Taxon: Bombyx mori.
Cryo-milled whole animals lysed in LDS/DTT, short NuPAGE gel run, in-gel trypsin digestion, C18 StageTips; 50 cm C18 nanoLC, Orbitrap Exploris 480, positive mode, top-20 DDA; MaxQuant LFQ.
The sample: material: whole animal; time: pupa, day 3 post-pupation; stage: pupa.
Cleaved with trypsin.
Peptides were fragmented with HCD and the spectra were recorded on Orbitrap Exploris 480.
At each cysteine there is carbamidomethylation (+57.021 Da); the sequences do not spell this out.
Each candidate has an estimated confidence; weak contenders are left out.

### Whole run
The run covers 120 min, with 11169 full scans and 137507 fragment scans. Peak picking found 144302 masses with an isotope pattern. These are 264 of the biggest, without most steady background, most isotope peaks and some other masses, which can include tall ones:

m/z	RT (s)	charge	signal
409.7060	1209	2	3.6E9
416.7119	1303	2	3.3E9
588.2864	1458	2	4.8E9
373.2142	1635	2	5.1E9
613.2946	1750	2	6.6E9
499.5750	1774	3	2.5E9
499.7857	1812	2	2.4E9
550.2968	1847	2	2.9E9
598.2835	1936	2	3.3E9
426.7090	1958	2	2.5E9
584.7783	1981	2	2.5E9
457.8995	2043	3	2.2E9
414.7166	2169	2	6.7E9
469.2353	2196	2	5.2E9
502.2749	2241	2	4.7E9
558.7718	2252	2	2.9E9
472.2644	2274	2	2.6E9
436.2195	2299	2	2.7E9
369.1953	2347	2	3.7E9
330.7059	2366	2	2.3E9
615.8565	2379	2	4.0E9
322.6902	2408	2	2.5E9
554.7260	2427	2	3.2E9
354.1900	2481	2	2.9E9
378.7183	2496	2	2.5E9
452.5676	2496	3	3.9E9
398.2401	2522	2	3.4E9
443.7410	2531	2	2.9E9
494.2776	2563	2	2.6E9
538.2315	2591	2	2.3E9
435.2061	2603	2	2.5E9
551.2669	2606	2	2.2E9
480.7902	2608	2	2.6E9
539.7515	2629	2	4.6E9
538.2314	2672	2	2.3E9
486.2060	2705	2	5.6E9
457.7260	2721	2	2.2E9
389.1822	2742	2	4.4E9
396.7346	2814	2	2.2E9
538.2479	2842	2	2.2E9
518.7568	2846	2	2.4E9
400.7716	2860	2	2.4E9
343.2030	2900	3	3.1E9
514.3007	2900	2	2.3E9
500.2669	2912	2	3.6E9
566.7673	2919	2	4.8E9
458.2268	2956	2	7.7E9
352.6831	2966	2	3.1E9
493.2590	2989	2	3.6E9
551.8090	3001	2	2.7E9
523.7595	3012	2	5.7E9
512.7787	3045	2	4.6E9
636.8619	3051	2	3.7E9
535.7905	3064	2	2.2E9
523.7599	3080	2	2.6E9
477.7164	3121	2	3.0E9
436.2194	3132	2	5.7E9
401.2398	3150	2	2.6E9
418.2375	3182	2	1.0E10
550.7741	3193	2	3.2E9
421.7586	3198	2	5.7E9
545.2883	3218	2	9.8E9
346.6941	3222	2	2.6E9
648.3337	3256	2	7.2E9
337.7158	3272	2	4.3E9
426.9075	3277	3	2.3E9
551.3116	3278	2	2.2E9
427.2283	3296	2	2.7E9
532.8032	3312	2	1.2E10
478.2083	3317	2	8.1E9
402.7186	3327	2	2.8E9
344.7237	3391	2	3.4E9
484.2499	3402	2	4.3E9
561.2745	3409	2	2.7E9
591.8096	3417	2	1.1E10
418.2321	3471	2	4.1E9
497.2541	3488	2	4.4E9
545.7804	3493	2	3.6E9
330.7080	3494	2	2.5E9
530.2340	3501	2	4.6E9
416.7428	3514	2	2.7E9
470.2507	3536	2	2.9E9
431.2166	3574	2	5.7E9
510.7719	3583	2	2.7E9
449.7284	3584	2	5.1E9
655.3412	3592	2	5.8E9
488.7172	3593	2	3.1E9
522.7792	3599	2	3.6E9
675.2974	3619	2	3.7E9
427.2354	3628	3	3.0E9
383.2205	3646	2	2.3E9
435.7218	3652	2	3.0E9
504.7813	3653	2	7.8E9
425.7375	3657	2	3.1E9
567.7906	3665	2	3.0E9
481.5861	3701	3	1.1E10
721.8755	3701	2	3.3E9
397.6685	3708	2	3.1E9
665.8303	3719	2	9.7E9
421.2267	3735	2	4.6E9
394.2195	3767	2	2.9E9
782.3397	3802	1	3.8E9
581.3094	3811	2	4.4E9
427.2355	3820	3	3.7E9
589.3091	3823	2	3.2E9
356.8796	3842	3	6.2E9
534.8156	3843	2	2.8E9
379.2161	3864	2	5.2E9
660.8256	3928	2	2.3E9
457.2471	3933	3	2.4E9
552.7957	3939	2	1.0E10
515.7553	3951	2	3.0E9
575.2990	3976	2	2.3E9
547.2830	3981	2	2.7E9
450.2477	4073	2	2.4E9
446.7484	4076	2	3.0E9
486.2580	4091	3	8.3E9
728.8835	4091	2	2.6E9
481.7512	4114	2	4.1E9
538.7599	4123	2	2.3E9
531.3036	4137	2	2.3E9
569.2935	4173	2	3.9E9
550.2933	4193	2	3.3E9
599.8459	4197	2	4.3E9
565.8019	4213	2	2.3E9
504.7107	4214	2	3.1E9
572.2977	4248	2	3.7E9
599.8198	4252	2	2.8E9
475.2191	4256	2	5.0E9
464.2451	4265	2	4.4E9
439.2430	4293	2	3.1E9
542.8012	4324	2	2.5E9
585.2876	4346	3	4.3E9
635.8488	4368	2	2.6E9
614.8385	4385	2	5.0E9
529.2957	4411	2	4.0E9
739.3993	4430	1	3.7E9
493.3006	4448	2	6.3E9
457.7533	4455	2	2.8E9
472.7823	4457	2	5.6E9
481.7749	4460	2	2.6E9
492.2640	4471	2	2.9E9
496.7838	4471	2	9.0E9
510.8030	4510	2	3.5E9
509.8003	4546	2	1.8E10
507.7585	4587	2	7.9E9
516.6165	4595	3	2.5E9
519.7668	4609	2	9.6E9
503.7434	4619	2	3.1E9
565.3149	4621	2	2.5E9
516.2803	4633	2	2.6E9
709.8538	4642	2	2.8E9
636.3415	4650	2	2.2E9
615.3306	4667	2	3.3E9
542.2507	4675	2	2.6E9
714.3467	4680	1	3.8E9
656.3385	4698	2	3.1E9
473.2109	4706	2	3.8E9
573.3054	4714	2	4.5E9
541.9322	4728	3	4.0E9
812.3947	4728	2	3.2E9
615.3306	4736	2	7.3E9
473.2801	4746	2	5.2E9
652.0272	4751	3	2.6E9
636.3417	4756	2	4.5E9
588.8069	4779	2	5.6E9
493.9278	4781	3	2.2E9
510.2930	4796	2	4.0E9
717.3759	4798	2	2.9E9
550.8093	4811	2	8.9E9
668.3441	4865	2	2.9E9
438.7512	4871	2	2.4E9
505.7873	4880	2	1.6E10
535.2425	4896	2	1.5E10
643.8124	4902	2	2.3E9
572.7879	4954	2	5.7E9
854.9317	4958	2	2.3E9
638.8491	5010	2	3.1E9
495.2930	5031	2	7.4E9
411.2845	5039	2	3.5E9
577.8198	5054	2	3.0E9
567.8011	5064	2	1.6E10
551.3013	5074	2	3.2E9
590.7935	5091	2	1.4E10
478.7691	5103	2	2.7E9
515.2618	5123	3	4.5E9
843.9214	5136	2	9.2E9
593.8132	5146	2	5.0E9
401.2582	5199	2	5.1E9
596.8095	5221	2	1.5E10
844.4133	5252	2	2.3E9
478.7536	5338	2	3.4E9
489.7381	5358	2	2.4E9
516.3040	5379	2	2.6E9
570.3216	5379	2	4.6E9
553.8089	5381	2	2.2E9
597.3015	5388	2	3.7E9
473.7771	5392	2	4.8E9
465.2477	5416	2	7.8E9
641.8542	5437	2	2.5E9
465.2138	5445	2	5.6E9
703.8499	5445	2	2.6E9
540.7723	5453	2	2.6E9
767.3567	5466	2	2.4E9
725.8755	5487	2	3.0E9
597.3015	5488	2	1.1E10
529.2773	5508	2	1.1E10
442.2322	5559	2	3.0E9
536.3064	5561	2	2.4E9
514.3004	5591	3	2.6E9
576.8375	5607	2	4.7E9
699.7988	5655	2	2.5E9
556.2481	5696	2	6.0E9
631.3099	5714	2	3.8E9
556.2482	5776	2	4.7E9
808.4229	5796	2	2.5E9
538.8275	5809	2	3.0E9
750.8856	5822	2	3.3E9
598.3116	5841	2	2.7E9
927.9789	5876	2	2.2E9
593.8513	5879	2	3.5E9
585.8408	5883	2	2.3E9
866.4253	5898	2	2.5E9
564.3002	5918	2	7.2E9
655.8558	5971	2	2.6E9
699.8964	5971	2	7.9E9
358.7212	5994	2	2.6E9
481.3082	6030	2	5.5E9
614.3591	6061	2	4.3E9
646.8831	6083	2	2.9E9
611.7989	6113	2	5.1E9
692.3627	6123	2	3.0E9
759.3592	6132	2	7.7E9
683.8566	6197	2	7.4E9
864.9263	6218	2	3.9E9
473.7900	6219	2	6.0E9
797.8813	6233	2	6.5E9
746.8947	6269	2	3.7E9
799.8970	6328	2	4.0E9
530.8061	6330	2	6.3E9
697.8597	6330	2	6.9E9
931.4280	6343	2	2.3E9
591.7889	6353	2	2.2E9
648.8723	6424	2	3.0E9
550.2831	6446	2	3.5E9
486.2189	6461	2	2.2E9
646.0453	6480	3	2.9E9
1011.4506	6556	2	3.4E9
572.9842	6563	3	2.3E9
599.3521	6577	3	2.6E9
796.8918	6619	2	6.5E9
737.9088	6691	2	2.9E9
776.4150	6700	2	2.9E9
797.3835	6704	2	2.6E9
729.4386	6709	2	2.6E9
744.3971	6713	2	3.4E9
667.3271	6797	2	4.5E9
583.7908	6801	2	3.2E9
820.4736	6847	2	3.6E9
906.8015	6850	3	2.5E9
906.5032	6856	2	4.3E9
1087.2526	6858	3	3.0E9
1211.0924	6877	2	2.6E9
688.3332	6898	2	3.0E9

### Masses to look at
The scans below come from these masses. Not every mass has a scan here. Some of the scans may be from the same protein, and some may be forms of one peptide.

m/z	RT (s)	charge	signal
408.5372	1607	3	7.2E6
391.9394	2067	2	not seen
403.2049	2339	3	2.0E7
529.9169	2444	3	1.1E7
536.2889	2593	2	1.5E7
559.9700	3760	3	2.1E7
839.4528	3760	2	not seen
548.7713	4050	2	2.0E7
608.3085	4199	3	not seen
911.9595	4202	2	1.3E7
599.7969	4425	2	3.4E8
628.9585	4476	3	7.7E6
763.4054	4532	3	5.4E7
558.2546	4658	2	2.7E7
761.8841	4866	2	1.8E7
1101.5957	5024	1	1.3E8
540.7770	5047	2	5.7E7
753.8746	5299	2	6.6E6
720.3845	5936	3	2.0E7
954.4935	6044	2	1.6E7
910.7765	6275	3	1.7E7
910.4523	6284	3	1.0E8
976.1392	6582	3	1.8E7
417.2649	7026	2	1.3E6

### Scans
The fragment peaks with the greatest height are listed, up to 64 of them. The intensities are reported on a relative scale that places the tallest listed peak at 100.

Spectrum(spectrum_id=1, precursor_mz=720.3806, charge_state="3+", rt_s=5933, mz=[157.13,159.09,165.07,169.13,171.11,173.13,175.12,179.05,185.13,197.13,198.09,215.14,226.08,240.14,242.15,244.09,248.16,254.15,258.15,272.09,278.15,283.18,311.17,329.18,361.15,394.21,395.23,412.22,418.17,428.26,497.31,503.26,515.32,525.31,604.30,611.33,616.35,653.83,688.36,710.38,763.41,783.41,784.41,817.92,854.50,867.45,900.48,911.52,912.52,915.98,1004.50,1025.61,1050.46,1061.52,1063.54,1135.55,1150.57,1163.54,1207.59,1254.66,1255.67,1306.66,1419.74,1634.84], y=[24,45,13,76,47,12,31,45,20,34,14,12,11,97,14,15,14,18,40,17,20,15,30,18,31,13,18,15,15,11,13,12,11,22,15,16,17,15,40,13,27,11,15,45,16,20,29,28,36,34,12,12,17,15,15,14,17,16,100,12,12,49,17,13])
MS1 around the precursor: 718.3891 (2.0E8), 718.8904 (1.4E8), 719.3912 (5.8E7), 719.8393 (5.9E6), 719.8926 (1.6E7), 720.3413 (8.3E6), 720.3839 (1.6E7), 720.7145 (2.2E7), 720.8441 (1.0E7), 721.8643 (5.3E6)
Labelled peaks: {"int. AL-CO": 157.13, "int. PV-CO": 169.13, "b(2)+": 171.11, "y(1)+": 175.12, "int. AL": 185.13, "int. PV": 197.13, "b(3)-H2O+": 240.14, "int. PVG": 254.15, "b(3)+": 258.15, "b(4)-H2O+": 311.17, "b(4)+": 329.18, "int. PVGSA": 412.22, "a(6)+": 497.31, "y(4)+": 503.26, "b(6)+": 525.31, "y(10)++": 604.30, "y(5)+": 616.35, "y(11)++": 653.83, "y(12)++": 710.38, "y(6)+": 763.41, "y(15)++": 817.92, "y(16)++": 867.45, "y(7)+": 900.48, "y(17)++": 915.98, "y(8)+": 1063.54, "y(9)+": 1150.57, "y(10)+": 1207.59, "y(11)+": 1306.66, "y(12)+": 1419.74, "y(15)+": 1634.84}
ID: GLSAPVGSALVGSYHFIEQAR, very strong, 99%

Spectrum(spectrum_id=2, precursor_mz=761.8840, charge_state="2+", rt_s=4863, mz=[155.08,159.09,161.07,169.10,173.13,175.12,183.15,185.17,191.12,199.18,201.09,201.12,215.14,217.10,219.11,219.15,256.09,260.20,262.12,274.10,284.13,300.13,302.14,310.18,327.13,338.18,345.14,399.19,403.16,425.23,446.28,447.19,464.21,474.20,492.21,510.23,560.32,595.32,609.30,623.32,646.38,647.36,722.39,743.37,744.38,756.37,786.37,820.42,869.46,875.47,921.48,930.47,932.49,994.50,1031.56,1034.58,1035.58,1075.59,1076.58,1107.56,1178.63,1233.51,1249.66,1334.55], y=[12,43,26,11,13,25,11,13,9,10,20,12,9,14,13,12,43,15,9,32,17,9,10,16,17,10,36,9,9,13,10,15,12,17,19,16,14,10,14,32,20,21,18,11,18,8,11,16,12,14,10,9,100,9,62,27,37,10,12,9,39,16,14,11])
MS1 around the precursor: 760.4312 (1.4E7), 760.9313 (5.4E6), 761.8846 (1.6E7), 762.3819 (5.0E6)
Labelled peaks: {"b(3)-H2O+": 256.09, "b(3)+": 274.10, "y(2)+": 310.18, "b(4)-H2O+": 327.13, "int. LSH": 338.18, "b(4)+": 345.14, "a(5)+": 464.21, "b(5)-H2O+": 474.20, "b(5)+": 492.21, "y(4)+": 560.32, "y(5)+": 647.36, "y(7)+": 875.47, "y(8)+": 932.49, "y(9)+": 1031.56, "y(10)+": 1178.63, "y(11)+": 1249.66}
ID: GSEAFVGDLSHIYK, very strong, 99%

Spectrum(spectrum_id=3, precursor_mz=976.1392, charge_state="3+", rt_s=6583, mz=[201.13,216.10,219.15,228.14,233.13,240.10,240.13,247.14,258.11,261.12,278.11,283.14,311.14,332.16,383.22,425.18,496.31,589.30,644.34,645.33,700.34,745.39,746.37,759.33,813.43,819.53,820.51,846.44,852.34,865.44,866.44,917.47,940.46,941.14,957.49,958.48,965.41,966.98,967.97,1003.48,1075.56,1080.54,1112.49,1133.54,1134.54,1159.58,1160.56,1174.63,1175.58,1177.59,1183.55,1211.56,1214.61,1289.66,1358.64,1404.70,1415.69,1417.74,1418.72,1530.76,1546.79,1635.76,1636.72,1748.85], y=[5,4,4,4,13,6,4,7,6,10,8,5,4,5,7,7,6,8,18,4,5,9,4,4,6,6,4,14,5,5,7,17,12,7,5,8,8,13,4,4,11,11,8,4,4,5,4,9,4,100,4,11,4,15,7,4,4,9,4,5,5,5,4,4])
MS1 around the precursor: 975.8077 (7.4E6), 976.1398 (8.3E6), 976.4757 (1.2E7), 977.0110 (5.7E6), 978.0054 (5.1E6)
Labelled peaks: {"int. NI": 228.14, "int. PY-CO": 233.13, "int. PY": 261.12, "b(3)-NH3+": 332.16, "y(11)++": 589.30, "y(6)+": 644.34, "y(7)+": 745.39, "y(8)+": 846.44, "b(8)+": 852.34, "y(9)+": 917.47, "b(9)+": 965.41, "y(10)+": 1080.54, "b(10)+": 1112.49, "y(11)-H2O+": 1159.58, "y(11)-NH3+": 1160.56, "y(11)+": 1177.59, "b(11)+": 1211.56, "b(12)+": 1358.64, "y(13)+": 1404.70, "b(14)+": 1635.76, "b(15)+": 1748.85}
ID: GYKDDTGDIFVFYNIPYATTPTGVDR selected as M+1, very strong, 98%

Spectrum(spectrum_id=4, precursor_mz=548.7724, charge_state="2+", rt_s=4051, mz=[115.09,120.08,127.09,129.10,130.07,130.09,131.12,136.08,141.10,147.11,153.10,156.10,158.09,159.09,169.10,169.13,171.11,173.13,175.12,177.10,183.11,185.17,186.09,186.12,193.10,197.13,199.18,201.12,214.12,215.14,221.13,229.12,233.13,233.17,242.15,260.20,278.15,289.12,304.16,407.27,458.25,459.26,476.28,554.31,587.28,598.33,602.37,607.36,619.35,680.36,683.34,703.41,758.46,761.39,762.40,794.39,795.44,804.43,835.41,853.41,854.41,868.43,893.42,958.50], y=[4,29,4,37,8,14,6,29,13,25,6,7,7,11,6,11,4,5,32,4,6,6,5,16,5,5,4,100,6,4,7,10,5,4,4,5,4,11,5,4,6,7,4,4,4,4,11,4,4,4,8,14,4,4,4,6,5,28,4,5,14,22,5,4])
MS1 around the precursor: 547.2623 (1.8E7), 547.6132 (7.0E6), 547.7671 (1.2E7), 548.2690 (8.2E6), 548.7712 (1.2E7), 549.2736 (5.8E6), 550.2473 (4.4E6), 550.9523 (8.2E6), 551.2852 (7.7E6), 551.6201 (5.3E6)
Labelled peaks: {"imm. F": 120.08, "y(1)-H2O+": 129.10, "y(1)-NH3+": 130.09, "y(1)+": 147.11, "a(2)+": 201.12, "b(2)+": 229.12, "y(2)+": 260.20, "y(3)+": 407.27, "y(4)+": 554.31, "y(5)-CH4SO+": 619.35, "y(5)+": 683.34, "y(7)-CH4SO+": 804.43, "y(7)+": 868.43}
ID: DIGQEM(ox)FLK, very strong, 99%

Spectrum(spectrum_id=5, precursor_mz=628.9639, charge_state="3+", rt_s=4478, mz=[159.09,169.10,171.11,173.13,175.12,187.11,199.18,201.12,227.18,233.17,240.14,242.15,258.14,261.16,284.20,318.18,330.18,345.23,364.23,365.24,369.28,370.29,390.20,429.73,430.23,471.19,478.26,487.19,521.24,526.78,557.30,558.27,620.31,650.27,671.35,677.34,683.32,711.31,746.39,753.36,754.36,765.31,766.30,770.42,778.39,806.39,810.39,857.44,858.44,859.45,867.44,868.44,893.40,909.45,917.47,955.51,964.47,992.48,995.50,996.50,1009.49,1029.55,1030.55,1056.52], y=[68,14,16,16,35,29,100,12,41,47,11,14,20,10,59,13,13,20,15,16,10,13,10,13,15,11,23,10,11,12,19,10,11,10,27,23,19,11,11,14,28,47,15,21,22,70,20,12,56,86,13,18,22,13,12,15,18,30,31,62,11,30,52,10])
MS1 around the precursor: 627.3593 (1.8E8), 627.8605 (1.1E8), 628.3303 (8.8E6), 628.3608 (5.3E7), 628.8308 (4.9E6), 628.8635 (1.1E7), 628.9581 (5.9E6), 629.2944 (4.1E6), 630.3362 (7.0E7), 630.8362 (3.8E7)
Labelled peaks: {"imm. W": 159.09, "y(2)-H2O+": 258.14, "y(3)+": 390.20, "y(4)+": 521.24, "y(5)+": 650.27, "b(5)+": 677.34, "y(6)+": 765.31, "a(6)+": 778.39, "b(6)+": 806.39, "y(7)+": 893.40, "a(7)+": 964.47, "b(7)+": 992.48}
ID: RPFFEEWKDEMNEK, strong, 90%
Another precursor seems to contribute: VTFVVM(ox)EPYR, charge 2, m/z 628.82; its peaks: y(1)+ 175.12, b(2)+ 201.12, y(5)+ 711.31, y(6)+ 810.39, y(7)+ 909.45, y(8)+ 1056.52

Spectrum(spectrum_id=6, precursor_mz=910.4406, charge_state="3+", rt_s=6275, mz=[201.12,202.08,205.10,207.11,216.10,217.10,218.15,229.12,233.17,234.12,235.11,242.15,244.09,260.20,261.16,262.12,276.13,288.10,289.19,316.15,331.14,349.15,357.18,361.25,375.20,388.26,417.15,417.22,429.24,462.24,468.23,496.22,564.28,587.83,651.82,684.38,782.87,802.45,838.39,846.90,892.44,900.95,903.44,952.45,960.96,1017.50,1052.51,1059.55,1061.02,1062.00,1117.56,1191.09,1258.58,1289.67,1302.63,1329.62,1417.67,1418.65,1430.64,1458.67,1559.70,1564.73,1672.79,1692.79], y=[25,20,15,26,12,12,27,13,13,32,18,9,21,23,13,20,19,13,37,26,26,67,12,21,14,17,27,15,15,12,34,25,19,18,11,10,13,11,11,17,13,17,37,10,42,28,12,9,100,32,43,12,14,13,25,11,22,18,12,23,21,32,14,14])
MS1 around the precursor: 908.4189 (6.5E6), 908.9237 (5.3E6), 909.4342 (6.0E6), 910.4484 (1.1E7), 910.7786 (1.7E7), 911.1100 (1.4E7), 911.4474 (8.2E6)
Labelled peaks: {"y(2)-NH3+": 201.12, "int. SN": 202.08, "a(2)+": 207.11, "int. NE-CO": 216.10, "b(2)-H2O+": 217.10, "y(2)+": 218.15, "int. ID": 229.12, "int. FL-CO": 233.17, "int. NF-CO": 234.12, "b(2)+": 235.11, "int. LQ": 242.15, "int. NE": 244.09, "int. FL": 261.16, "int. NF": 262.12, "int. QF": 276.13, "y(3)+": 289.19, "int. SID": 316.15, "b(3)-H2O+": 331.14, "b(3)+": 349.15, "int. DLQ": 357.18, "int. NFL": 375.20, "y(4)+": 388.26, "int. LSID": 429.24, "int. SNFL": 462.24, "a(4)+": 468.23, "b(4)+": 496.22, "y(11)++": 651.82, "y(13)++": 782.87, "y(7)+": 802.45, "y(14)-NH3++": 838.39, "y(14)++": 846.90, "y(15)++": 903.44, "y(16)-NH3++": 952.45, "y(16)++": 960.96, "y(17)++": 1017.50, "y(18)-NH3++": 1052.51, "y(9)+": 1059.55, "y(18)++": 1061.02, "y(19)++": 1117.56, "y(20)++": 1191.09, "y(11)+": 1302.63, "y(12)+": 1417.67, "y(13)+": 1564.73, "y(14)+": 1692.79}
ID: FSNFLSIDLQFDNEQEREEVAAK, very strong, 99%

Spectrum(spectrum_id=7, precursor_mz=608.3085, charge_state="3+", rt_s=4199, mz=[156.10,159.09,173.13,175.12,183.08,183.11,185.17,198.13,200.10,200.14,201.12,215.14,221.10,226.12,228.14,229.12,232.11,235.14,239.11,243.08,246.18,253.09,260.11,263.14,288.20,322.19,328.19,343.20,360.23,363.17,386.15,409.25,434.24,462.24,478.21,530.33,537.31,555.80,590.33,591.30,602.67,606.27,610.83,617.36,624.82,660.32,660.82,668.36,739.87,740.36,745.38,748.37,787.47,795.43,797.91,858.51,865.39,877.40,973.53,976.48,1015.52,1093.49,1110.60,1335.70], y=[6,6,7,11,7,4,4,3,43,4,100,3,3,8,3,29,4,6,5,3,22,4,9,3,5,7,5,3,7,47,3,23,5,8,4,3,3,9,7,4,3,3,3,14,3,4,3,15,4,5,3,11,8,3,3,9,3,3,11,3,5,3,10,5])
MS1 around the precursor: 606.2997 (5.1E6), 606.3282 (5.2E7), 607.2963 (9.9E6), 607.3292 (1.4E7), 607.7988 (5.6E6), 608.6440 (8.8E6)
Labelled peaks: {"int. PQ-CO": 198.13, "int. LN-CO": 200.14, "a(2)+": 201.12, "int. PQ": 226.12, "int. LN": 228.14, "b(2)+": 229.12, "int. VC-CO": 232.11, "y(2)+": 246.18, "int. HD": 253.09, "int. VC": 260.11, "b(3)+": 328.19, "y(3)-NH3+": 343.20, "y(3)+": 360.23, "int. CPQ": 386.15, "int. PQHD": 478.21, "y(5)+": 530.33, "y(11)++": 555.80, "int. PQHDAG": 606.27, "y(12)-H2O++": 610.83, "y(6)+": 617.36, "y(13)++": 668.36, "y(14)-NH3++": 739.87, "y(14)-NH3++ isotope": 740.36, "y(14)++": 748.37, "y(8)+": 787.47, "y(15)++": 797.91, "y(9)+": 858.51, "y(10)+": 973.53, "b(10)+": 1093.49, "y(11)+": 1110.60, "y(13)+": 1335.70}
ID: DIVCPQHDAGISGLNVK, very strong, 99%

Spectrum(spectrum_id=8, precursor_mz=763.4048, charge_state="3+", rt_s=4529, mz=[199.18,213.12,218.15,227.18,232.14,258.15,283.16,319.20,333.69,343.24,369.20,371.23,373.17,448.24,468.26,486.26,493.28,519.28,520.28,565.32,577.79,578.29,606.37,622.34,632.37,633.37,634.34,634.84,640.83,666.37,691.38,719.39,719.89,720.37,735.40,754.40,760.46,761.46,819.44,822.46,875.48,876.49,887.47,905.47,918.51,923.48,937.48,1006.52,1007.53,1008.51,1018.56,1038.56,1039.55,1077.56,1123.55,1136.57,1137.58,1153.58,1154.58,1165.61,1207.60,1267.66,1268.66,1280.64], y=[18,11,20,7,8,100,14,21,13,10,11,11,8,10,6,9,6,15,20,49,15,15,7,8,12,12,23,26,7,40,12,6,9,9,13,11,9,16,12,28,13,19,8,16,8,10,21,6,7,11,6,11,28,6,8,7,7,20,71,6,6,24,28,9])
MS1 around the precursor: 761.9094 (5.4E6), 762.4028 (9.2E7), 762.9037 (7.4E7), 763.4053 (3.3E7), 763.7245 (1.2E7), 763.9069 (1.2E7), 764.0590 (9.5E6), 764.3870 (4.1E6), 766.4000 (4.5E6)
Labelled peaks: nothing assigned
ID: none found
Part of the spectrum fits: SGLIDYDKLAETAK, charge 2, m/z 762.40; its peaks: y(2)+ 218.15, b(3)+ 258.15, y(3)+ 319.20, b(4)+ 371.23, y(4)+ 448.24, b(5)+ 486.26, y(6)+ 632.37, y(8)+ 875.48, y(10)+ 1153.58

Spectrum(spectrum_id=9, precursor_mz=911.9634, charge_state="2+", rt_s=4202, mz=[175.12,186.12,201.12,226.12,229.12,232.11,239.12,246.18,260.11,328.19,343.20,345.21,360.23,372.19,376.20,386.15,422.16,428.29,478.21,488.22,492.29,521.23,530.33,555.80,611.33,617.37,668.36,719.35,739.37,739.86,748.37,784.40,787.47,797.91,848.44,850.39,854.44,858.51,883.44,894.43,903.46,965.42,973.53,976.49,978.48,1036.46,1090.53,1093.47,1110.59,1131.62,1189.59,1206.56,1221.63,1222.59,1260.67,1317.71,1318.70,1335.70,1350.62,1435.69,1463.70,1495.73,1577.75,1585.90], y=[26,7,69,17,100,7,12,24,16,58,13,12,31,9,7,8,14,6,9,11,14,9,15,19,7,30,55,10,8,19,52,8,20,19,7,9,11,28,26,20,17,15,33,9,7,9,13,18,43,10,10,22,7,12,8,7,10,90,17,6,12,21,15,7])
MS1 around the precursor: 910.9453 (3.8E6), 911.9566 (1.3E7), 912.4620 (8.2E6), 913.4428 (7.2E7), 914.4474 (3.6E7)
Same neutral mass as scan 7, at another charge and at about the same time. The peaks in common include scan 7's y(9)+, y(10)+, y(11)+, y(11)++, y(13)+, y(13)++, y(14)++ and y(15)++.
Labelled peaks: {"a(2)+": 201.12, "int. PQ": 226.12, "b(2)+": 229.12, "int. VC-CO": 232.11, "y(2)+": 246.18, "int. VC": 260.11, "b(3)+": 328.19, "y(3)-NH3+": 343.20, "y(3)+": 360.23, "int. SGLN": 372.19, "int. CPQ": 386.15, "int. PQHD": 478.21, "b(4)+": 488.22, "y(5)+": 530.33, "y(11)++": 555.80, "y(6)+": 617.37, "y(13)++": 668.36, "y(14)-H2O++": 739.37, "y(14)-NH3++": 739.86, "y(14)++": 748.37, "y(8)+": 787.47, "y(15)++": 797.91, "b(7)+": 850.39, "y(9)+": 858.51, "prec-NH3++": 903.46, "b(8)+": 965.42, "y(10)+": 973.53, "b(9)+": 1036.46, "b(10)+": 1093.47, "y(11)+": 1110.59, "b(11)+": 1206.56, "y(12)-NH3+": 1221.63, "y(13)+": 1335.70, "b(13)+": 1350.62, "b(14)+": 1463.70, "y(14)+": 1495.73, "b(15)+": 1577.75}
ID: DIVCPQHDAGISGLNVK, very strong, 99%

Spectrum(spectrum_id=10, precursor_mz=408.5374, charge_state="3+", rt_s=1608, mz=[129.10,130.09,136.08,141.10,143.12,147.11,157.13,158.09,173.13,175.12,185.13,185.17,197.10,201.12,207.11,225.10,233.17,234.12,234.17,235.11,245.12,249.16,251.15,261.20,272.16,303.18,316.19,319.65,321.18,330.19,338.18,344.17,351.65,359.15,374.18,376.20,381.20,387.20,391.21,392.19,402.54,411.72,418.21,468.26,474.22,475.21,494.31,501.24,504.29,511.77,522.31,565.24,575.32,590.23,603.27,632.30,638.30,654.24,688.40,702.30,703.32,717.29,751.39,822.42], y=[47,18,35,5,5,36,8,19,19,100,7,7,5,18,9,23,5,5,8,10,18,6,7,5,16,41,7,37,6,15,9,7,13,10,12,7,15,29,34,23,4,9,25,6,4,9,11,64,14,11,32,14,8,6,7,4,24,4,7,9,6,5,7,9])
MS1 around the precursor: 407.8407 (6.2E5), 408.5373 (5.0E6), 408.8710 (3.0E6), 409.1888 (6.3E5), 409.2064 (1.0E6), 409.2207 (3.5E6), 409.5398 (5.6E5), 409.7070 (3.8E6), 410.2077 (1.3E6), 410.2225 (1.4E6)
Labelled peaks: {"y(1)-NH3+": 158.09, "y(1)+": 175.12, "a(2)+": 197.10, "b(2)+": 225.10, "int. SLA": 272.16, "y(3)+": 303.18, "y(6)-CH4SO++": 319.65, "b(6)-H2O++": 321.18, "b(6)++": 330.19, "b(3)+": 338.18, "y(6)++": 351.65, "prec-CH4SO+++": 387.20, "b(4)-H2O+": 391.21, "prec-H2O+++": 402.54, "y(4)+": 418.21, "a(5)+": 494.31, "y(5)-CH4SO+": 501.24, "b(5)-H2O+": 504.29, "b(5)+": 522.31, "y(5)+": 565.24, "y(6)-CH4SO+": 638.30, "y(6)+": 702.30, "y(7)-CH4SO+": 751.39, "y(8)-CH4SO+": 822.42}
ID: HSLALHM(ox)DGAR, very strong, 99%

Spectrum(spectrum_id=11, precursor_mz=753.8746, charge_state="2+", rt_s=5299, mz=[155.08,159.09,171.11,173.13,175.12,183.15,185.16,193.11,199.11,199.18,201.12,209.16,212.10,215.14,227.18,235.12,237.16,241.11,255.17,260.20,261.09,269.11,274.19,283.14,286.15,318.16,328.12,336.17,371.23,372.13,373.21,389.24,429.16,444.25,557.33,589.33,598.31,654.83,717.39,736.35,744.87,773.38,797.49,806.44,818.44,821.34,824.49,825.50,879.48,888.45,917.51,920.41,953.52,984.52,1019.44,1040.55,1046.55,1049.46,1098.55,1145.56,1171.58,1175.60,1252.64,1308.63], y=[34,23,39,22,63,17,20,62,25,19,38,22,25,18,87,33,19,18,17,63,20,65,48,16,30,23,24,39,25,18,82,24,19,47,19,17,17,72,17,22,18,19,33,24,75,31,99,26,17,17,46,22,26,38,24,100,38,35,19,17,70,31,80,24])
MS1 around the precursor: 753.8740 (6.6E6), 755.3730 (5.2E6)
Labelled peaks: {"a(2)+": 171.11, "b(2)+": 199.11, "y(2)+": 260.20, "b(3)-H2O+": 318.16, "b(3)+": 336.17, "y(3)-H2O+": 371.23, "y(3)+": 389.24, "y(11)++": 654.83, "prec-H2O++": 744.87, "y(7)+": 806.44, "y(8)+": 953.52, "b(9)+": 1019.44, "y(9)+": 1040.55, "y(10)+": 1171.58}
ID: TPHMSFGFNVELK, very strong, 99%

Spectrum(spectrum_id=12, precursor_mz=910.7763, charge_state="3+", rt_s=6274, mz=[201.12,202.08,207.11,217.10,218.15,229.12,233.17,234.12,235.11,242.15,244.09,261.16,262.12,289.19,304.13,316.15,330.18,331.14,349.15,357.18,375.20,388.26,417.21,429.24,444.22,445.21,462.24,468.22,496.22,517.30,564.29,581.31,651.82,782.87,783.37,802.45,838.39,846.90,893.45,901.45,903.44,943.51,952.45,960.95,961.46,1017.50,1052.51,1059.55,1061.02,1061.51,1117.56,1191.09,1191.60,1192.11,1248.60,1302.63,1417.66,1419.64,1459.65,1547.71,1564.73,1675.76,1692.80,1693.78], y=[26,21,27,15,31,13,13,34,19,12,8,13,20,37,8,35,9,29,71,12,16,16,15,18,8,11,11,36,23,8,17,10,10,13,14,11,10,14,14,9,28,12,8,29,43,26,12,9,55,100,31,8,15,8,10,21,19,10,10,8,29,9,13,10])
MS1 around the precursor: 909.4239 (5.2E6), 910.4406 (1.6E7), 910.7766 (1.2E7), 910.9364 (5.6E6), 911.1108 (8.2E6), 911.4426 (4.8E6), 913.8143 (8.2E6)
Labelled peaks: {"y(2)-NH3+": 201.12, "int. SN": 202.08, "a(2)+": 207.11, "b(2)-H2O+": 217.10, "y(2)+": 218.15, "int. ID": 229.12, "int. FL-CO": 233.17, "int. NF-CO": 234.12, "b(2)+": 235.11, "int. LQ": 242.15, "int. NE": 244.09, "int. FL": 261.16, "int. NF": 262.12, "y(3)+": 289.19, "int. SID": 316.15, "b(3)-H2O+": 331.14, "b(3)+": 349.15, "int. DLQ": 357.18, "int. NFL": 375.20, "y(4)+": 388.26, "int. LSID": 429.24, "int. SNFL": 462.24, "a(4)+": 468.22, "b(4)+": 496.22, "y(5)+": 517.30, "y(11)++": 651.82, "y(13)++": 782.87, "y(13)++ isotope": 783.37, "y(7)+": 802.45, "y(14)-NH3++": 838.39, "y(14)++": 846.90, "y(15)++": 903.44, "y(16)-NH3++": 952.45, "y(16)++": 960.95, "y(16)++ isotope": 961.46, "y(17)++": 1017.50, "y(18)-NH3++": 1052.51, "y(9)+": 1059.55, "y(18)++": 1061.02, "y(19)++": 1117.56, "y(20)++": 1191.09, "y(20)++ isotope": 1191.60, "y(11)+": 1302.63, "y(12)+": 1417.66, "y(13)-NH3+": 1547.71, "y(13)+": 1564.73, "y(14)-NH3+": 1675.76, "y(14)+": 1692.80}
ID: FSNFLSIDLQFDNEQEREEVAAK selected as M+1, very strong, 99%

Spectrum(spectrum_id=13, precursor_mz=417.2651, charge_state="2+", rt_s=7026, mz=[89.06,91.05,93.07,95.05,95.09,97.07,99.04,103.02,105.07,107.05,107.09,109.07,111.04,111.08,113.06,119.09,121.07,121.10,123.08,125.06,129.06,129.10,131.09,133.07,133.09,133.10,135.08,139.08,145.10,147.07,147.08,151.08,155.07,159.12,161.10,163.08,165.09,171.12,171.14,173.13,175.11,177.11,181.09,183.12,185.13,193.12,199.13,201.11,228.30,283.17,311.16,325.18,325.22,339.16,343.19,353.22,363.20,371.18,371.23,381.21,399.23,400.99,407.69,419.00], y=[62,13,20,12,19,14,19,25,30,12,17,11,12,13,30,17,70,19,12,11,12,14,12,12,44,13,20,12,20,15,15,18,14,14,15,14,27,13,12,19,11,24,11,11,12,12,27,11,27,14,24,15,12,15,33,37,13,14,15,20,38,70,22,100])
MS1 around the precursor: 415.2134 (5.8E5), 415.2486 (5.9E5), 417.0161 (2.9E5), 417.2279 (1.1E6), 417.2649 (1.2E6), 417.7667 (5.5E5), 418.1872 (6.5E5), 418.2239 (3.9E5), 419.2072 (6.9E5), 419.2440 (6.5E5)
Labelled peaks: nothing assigned
ID: unidentified

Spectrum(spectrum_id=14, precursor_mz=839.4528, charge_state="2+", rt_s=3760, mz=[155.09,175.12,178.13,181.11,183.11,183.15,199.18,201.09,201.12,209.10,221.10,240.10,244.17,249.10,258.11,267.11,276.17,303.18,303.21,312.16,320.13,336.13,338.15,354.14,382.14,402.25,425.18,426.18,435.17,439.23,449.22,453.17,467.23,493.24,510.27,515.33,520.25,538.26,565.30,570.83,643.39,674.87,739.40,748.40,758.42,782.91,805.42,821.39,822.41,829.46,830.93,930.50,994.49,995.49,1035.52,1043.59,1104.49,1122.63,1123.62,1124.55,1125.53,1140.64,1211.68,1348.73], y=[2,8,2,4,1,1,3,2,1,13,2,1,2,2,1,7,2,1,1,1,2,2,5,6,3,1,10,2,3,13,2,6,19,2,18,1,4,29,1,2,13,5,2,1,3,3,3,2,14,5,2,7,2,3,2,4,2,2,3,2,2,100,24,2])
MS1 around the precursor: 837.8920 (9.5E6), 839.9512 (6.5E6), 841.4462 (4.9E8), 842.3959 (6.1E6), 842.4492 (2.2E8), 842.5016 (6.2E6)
Labelled peaks: {"y(1)+": 175.12, "int. HA-CO": 181.11, "b(2)-H2O+": 183.11, "b(2)+": 201.12, "int. HA": 209.10, "int. EH-H2O": 249.10, "int. EH": 267.11, "y(2)+": 303.18, "b(3)-H2O+": 312.16, "int. SEH-H2O": 336.13, "int. EHA": 338.15, "int. SEH": 354.14, "y(3)+": 402.25, "int. SEHA": 425.18, "a(4)+": 439.23, "b(4)-H2O+": 449.22, "b(4)+": 467.23, "a(5)+": 510.27, "y(4)+": 515.33, "b(5)-H2O+": 520.25, "b(5)+": 538.26, "y(10)++": 570.83, "y(5)+": 643.39, "y(12)++": 674.87, "b(7)+": 748.40, "y(6)+": 758.42, "y(14)++": 782.91, "y(7)+": 829.46, "y(8)+": 930.50, "b(10)+": 1035.52, "y(9)+": 1043.59, "y(10)-H2O+": 1122.63, "y(10)-NH3+": 1123.62, "y(10)+": 1140.64, "y(11)+": 1211.68, "y(12)+": 1348.73}
ID: ISEHAPLTADQLVQR, very strong, 99%

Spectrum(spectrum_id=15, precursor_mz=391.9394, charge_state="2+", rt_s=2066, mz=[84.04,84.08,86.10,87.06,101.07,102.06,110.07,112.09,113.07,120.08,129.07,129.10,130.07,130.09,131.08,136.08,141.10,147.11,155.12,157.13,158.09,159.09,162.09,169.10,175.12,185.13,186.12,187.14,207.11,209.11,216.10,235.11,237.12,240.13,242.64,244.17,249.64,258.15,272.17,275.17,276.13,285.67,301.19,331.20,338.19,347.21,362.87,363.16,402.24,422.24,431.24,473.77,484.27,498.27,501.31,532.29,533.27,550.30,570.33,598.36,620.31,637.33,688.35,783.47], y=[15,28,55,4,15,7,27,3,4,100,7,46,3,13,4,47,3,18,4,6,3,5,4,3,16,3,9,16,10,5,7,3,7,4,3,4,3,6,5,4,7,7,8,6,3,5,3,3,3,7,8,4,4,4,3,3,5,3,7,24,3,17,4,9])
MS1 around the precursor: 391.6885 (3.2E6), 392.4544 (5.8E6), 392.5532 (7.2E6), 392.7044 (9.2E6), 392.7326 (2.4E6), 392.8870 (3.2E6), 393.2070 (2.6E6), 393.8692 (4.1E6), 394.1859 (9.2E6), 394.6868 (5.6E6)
Labelled peaks: nothing assigned
ID: unknown

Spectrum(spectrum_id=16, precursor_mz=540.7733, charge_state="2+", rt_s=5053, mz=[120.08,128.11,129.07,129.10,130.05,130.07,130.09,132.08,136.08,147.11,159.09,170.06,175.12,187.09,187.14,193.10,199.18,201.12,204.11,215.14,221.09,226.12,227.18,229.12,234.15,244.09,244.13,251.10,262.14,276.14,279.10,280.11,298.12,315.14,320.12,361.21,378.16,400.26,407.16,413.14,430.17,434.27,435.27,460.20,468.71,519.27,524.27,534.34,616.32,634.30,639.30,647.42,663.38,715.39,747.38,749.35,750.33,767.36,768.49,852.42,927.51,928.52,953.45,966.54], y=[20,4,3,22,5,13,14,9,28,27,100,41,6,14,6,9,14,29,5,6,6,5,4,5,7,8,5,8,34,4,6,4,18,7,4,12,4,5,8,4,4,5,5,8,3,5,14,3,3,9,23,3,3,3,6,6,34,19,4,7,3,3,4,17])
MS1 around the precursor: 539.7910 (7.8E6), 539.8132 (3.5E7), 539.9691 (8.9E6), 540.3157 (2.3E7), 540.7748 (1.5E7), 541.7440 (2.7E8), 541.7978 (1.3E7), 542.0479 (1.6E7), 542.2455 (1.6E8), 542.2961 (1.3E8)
Compared with scan 4, this peptide measures about 16.00 Da lighter. The peaks in common include scan 4's b(2)+ and y(1)+. Moved by the same mass: scan 4's y(7)+ to 852.42.
Labelled peaks: {"imm. F": 120.08, "y(1)-H2O+": 129.10, "y(1)-NH3+": 130.09, "y(1)+": 147.11, "a(2)+": 201.12, "b(2)+": 229.12, "y(7)+": 852.42}
ID: DIGQEMFLK, weak, 55%; else KDLGMSNTSK, very weak, 5%
The evidence is split between these peptides.

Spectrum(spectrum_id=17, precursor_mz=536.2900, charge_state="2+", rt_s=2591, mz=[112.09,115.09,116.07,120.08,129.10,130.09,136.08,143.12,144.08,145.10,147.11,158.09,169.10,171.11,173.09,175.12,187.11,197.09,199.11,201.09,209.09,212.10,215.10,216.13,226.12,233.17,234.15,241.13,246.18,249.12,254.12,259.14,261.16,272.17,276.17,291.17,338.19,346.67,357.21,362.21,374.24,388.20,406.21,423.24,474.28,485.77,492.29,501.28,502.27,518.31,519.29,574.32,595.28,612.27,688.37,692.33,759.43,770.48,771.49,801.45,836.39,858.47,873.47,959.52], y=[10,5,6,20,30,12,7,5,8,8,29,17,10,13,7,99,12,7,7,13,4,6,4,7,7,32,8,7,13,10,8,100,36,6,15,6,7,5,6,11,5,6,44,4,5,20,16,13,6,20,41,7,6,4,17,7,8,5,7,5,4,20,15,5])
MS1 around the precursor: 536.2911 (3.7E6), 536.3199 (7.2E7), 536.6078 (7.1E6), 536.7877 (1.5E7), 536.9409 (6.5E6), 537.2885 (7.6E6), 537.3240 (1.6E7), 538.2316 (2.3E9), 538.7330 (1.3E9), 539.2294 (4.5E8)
Labelled peaks: {"y(1)-H2O+": 129.10, "y(1)-NH3+": 130.09, "y(1)+": 147.11, "a(2)+": 171.11, "b(2)+": 199.11, "y(2)+": 246.18, "y(9)++": 485.77, "y(7)+": 759.43, "y(8)+": 873.47}
ID: TPNDEGVIVK, strong, 90%

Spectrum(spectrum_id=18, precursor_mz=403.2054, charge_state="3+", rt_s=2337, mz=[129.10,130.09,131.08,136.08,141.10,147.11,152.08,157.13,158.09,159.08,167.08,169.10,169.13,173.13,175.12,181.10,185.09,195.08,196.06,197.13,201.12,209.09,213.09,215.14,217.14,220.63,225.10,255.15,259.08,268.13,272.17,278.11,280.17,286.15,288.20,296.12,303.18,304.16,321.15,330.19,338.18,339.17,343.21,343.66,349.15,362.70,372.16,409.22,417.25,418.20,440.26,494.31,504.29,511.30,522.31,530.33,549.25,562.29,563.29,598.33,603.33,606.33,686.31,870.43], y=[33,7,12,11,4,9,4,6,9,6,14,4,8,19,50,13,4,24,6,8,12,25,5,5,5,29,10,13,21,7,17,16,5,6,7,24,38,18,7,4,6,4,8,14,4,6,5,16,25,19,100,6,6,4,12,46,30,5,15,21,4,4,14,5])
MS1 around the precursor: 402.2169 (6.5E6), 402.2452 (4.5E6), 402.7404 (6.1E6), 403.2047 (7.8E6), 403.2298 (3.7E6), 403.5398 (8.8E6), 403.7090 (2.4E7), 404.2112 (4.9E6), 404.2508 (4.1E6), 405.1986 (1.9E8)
Relative to scan 10, this peptide measures about 16.00 Da lighter. The peaks in common include scan 10's b(2)+, b(3)+, b(5)+, b(6)++, y(1)+, y(3)+ and y(4)+. Moved by the same mass, divided by the ion's charge: scan 10's y(5)+ to 549.25, y(6)+ to 686.31, y(6)++ to 343.66.
Labelled peaks: {"y(1)-NH3+": 158.09, "y(1)+": 175.12, "b(2)+": 225.10, "y(3)-NH3+": 286.15, "y(3)+": 303.18, "b(6)++": 330.19, "b(3)+": 338.18, "y(6)++": 343.66, "b(4)+": 409.22, "y(4)+": 418.20, "a(5)+": 494.31, "b(5)-H2O+": 504.29, "b(5)+": 522.31, "y(5)+": 549.25, "y(6)+": 686.31, "y(8)+": 870.43}
ID: HSLALHMDGAR, very strong, 99%

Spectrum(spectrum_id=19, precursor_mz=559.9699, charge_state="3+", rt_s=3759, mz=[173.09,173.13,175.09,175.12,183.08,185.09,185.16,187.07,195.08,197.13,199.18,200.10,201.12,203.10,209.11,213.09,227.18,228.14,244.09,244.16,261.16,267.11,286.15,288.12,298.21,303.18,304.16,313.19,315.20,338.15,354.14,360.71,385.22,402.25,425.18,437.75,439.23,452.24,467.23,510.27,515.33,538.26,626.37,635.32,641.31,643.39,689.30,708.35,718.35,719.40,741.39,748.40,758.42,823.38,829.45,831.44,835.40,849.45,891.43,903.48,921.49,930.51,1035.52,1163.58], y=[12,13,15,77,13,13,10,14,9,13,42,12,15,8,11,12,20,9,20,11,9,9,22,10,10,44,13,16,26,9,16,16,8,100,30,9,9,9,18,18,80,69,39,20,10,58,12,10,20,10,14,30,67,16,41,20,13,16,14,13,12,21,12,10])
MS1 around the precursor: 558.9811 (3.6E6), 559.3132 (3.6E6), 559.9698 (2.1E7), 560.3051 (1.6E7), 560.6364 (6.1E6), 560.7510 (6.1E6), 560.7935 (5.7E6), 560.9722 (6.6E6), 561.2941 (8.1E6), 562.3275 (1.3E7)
The same neutral mass as scan 14, in a different charge state and at about the same time. Recurring here: scan 14's y(1)+, y(2)+, y(3)+, y(4)+, y(5)+, y(6)+, y(7)+ and y(8)+.
Labelled peaks: {"int. TA": 173.09, "a(2)+": 173.13, "y(1)+": 175.12, "int. AD": 187.07, "b(2)+": 201.12, "int. HA": 209.11, "int. VQ": 228.14, "int. DQ": 244.09, "int. EH": 267.11, "y(2)-NH3+": 286.15, "int. TAD": 288.12, "y(2)+": 303.18, "int. EHA": 338.15, "int. SEH": 354.14, "y(3)-NH3+": 385.22, "y(3)+": 402.25, "int. SEHA": 425.18, "a(4)+": 439.23, "b(4)+": 467.23, "a(5)+": 510.27, "y(4)+": 515.33, "b(5)+": 538.26, "y(5)-NH3+": 626.37, "b(6)+": 635.32, "y(5)+": 643.39, "y(6)-NH3+": 741.39, "b(7)+": 748.40, "y(6)+": 758.42, "y(7)+": 829.45, "b(8)-H2O+": 831.44, "b(8)+": 849.45, "y(8)+": 930.51, "b(10)+": 1035.52, "b(11)+": 1163.58}
ID: ISEHAPLTADQLVQR, very strong, 99%

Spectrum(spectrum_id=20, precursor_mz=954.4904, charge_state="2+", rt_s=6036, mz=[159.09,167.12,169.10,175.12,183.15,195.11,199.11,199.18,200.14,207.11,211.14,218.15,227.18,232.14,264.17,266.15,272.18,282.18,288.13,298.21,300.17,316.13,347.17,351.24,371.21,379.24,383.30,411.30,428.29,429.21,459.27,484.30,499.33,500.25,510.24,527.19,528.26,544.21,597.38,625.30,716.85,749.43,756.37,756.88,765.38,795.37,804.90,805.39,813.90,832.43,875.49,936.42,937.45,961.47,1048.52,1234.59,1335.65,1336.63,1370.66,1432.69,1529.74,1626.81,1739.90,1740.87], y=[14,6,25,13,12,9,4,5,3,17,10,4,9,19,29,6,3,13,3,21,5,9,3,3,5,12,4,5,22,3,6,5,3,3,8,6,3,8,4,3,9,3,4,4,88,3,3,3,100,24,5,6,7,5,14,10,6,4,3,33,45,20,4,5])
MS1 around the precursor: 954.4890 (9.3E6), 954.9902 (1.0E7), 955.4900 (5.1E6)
Labelled peaks: {"imm. W": 159.09, "int. PP-CO": 167.12, "b(2)+": 169.10, "y(1)+": 175.12, "int. PL-CO": 183.15, "int. PP": 195.11, "int. PT": 199.11, "int. PL": 211.14, "b(3)-H2O+": 264.17, "b(3)+": 282.18, "int. TW": 288.13, "a(4)+": 351.24, "y(3)-NH3+": 371.21, "b(4)+": 379.24, "y(4)+": 459.27, "y(12)++": 716.85, "y(13)-H2O++": 756.37, "y(13)-H2O++ isotope": 756.88, "y(13)++": 765.38, "y(14)-H2O++": 804.90, "y(14)-NH3++": 805.39, "y(14)++": 813.90, "y(7)+": 832.43, "y(8)+": 961.47, "y(9)+": 1048.52, "y(10)+": 1234.59, "y(11)+": 1335.65, "y(12)+": 1432.69, "y(13)+": 1529.74, "y(14)+": 1626.81, "y(15)+": 1739.90}
ID: APLPPPTWSEPFEAVNR, very strong, 99%

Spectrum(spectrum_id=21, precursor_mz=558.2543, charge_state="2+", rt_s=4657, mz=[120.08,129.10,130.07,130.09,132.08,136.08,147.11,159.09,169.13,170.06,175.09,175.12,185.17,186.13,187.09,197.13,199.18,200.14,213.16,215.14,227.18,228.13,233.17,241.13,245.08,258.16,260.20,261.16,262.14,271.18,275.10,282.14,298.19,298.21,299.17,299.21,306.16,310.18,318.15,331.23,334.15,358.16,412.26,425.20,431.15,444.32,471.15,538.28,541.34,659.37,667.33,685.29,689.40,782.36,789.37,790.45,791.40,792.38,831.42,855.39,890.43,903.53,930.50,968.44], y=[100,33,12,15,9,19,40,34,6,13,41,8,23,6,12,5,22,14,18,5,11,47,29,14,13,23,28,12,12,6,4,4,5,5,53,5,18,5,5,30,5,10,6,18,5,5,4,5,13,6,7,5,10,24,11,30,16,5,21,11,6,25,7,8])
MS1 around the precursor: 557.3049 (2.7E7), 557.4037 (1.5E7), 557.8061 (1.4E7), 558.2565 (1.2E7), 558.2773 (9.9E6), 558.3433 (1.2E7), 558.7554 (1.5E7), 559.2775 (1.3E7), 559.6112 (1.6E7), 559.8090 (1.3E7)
Labelled peaks: {"imm. F": 120.08, "y(1)-H2O+": 129.10, "y(1)-NH3+": 130.09, "imm. Y": 136.08, "y(1)+": 147.11, "imm. W": 159.09, "y(2)+": 262.14, "a(2)+": 306.16, "b(2)+": 334.15, "int. DEI": 358.16, "y(3)+": 425.20, "int. WDE": 431.15, "y(4)+": 538.28, "y(5)+": 667.33, "y(6)+": 782.36, "y(7)+": 968.44}
ID: FWDEIYDK, very strong, 99%

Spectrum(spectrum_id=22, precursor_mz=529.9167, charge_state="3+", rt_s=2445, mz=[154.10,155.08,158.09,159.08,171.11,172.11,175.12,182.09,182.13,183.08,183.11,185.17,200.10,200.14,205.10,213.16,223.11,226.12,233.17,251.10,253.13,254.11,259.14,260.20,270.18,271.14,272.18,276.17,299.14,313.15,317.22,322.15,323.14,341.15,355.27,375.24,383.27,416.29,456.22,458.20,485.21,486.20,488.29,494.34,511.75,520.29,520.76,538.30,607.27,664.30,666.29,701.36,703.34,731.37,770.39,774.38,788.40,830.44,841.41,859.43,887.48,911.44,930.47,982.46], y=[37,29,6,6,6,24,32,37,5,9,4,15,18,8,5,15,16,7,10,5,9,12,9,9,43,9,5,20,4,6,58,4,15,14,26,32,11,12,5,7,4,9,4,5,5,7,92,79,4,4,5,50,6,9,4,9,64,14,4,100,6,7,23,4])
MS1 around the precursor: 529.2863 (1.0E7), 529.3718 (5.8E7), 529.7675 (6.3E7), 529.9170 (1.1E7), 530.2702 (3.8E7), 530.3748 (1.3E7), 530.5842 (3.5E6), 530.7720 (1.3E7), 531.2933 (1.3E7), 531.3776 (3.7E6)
Labelled peaks: {"y(1)-NH3+": 158.09, "y(1)+": 175.12, "a(2)+": 233.17, "y(8)++": 456.22, "y(11)++": 607.27, "y(12)++": 664.30, "y(6)+": 703.34, "y(7)+": 774.38, "y(8)+": 911.44, "y(9)+": 982.46}
ID: LFNACAHAQEEAAR, strong, 90%
Another precursor seems to contribute: QAASYYVTR, charge 2, m/z 529.77; its peaks: b(2)+ 200.10, b(3)+ 271.14, y(2)+ 276.17, y(3)+ 375.24, y(4)+ 538.30, y(5)+ 701.36, y(6)+ 788.40, y(7)+ 859.43, y(8)+ 930.47

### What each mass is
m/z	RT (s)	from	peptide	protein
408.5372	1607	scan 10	HSLALHM(ox)DGAR	Aromatic amino acid beta-eliminating lyase/threonine aldolase domain-containing protein (A0A8R2AQI7)
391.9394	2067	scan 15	unknown	-
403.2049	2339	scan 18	HSLALHMDGAR	Aromatic amino acid beta-eliminating lyase/threonine aldolase domain-containing protein (A0A8R2AQI7)
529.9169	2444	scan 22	LFNACAHAQEEAAR	Aromatic amino acid beta-eliminating lyase/threonine aldolase domain-containing protein (A0A8R2AQI7)
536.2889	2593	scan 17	TPNDEGVIVK	Aromatic amino acid beta-eliminating lyase/threonine aldolase domain-containing protein (A0A8R2AQI7)
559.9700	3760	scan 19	ISEHAPLTADQLVQR	Aromatic amino acid beta-eliminating lyase/threonine aldolase domain-containing protein (A0A8R2AQI7)
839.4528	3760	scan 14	ISEHAPLTADQLVQR	Aromatic amino acid beta-eliminating lyase/threonine aldolase domain-containing protein (A0A8R2AQI7)
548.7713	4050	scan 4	DIGQEM(ox)FLK	Carboxylic ester hydrolase (A0A8R1WJB6)
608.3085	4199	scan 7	DIVCPQHDAGISGLNVK	Carboxylic ester hydrolase (A0A8R1WJB6)
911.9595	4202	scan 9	DIVCPQHDAGISGLNVK	Carboxylic ester hydrolase (A0A8R1WJB6)
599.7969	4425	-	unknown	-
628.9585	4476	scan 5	RPFFEEWKDEMNEK	Carboxylic ester hydrolase (A0A8R1WJB6)
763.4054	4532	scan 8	unknown	-
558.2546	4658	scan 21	FWDEIYDK	Carboxylic ester hydrolase (A0A8R1WJB6)
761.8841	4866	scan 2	GSEAFVGDLSHIYK	Aromatic amino acid beta-eliminating lyase/threonine aldolase domain-containing protein (A0A8R2AQI7)
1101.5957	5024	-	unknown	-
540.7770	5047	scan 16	DIGQEMFLK (uncertain)	Carboxylic ester hydrolase (A0A8R1WJB6), if the peptide is right
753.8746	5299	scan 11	TPHMSFGFNVELK	Carboxylic ester hydrolase (A0A8R1WJB6)
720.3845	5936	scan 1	GLSAPVGSALVGSYHFIEQAR	Aromatic amino acid beta-eliminating lyase/threonine aldolase domain-containing protein (A0A8R2AQI7)
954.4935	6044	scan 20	APLPPPTWSEPFEAVNR	Carboxylic ester hydrolase (A0A8R1WJB6)
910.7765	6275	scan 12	FSNFLSIDLQFDNEQEREEVAAK selected as M+1	Carboxylic ester hydrolase (A0A8R1WJB6)
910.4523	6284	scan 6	FSNFLSIDLQFDNEQEREEVAAK	Carboxylic ester hydrolase (A0A8R1WJB6)
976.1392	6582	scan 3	GYKDDTGDIFVFYNIPYATTPTGVDR selected as M+1	Carboxylic ester hydrolase (A0A8R1WJB6)
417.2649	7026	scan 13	unknown	-

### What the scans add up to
- Scans 1, 2, 10, 14, 17, 18, 19 and 22: 6 peptides of Aromatic amino acid beta-eliminating lyase/threonine aldolase domain-containing protein (A0A8R2AQI7). These scans cover residues 77-90, 166-190, 205-225, 294-308 and 323-332 of its 375 residues.
- Scans 3, 4, 5, 6, 7, 9, 11, 12, 20 and 21: 8 peptides of Carboxylic ester hydrolase (A0A8R1WJB6). These scans cover residues 36-61, 64-97, 300-308, 338-374, 509-521 and 531-538 of its 550 residues. Scan 16 may belong here too.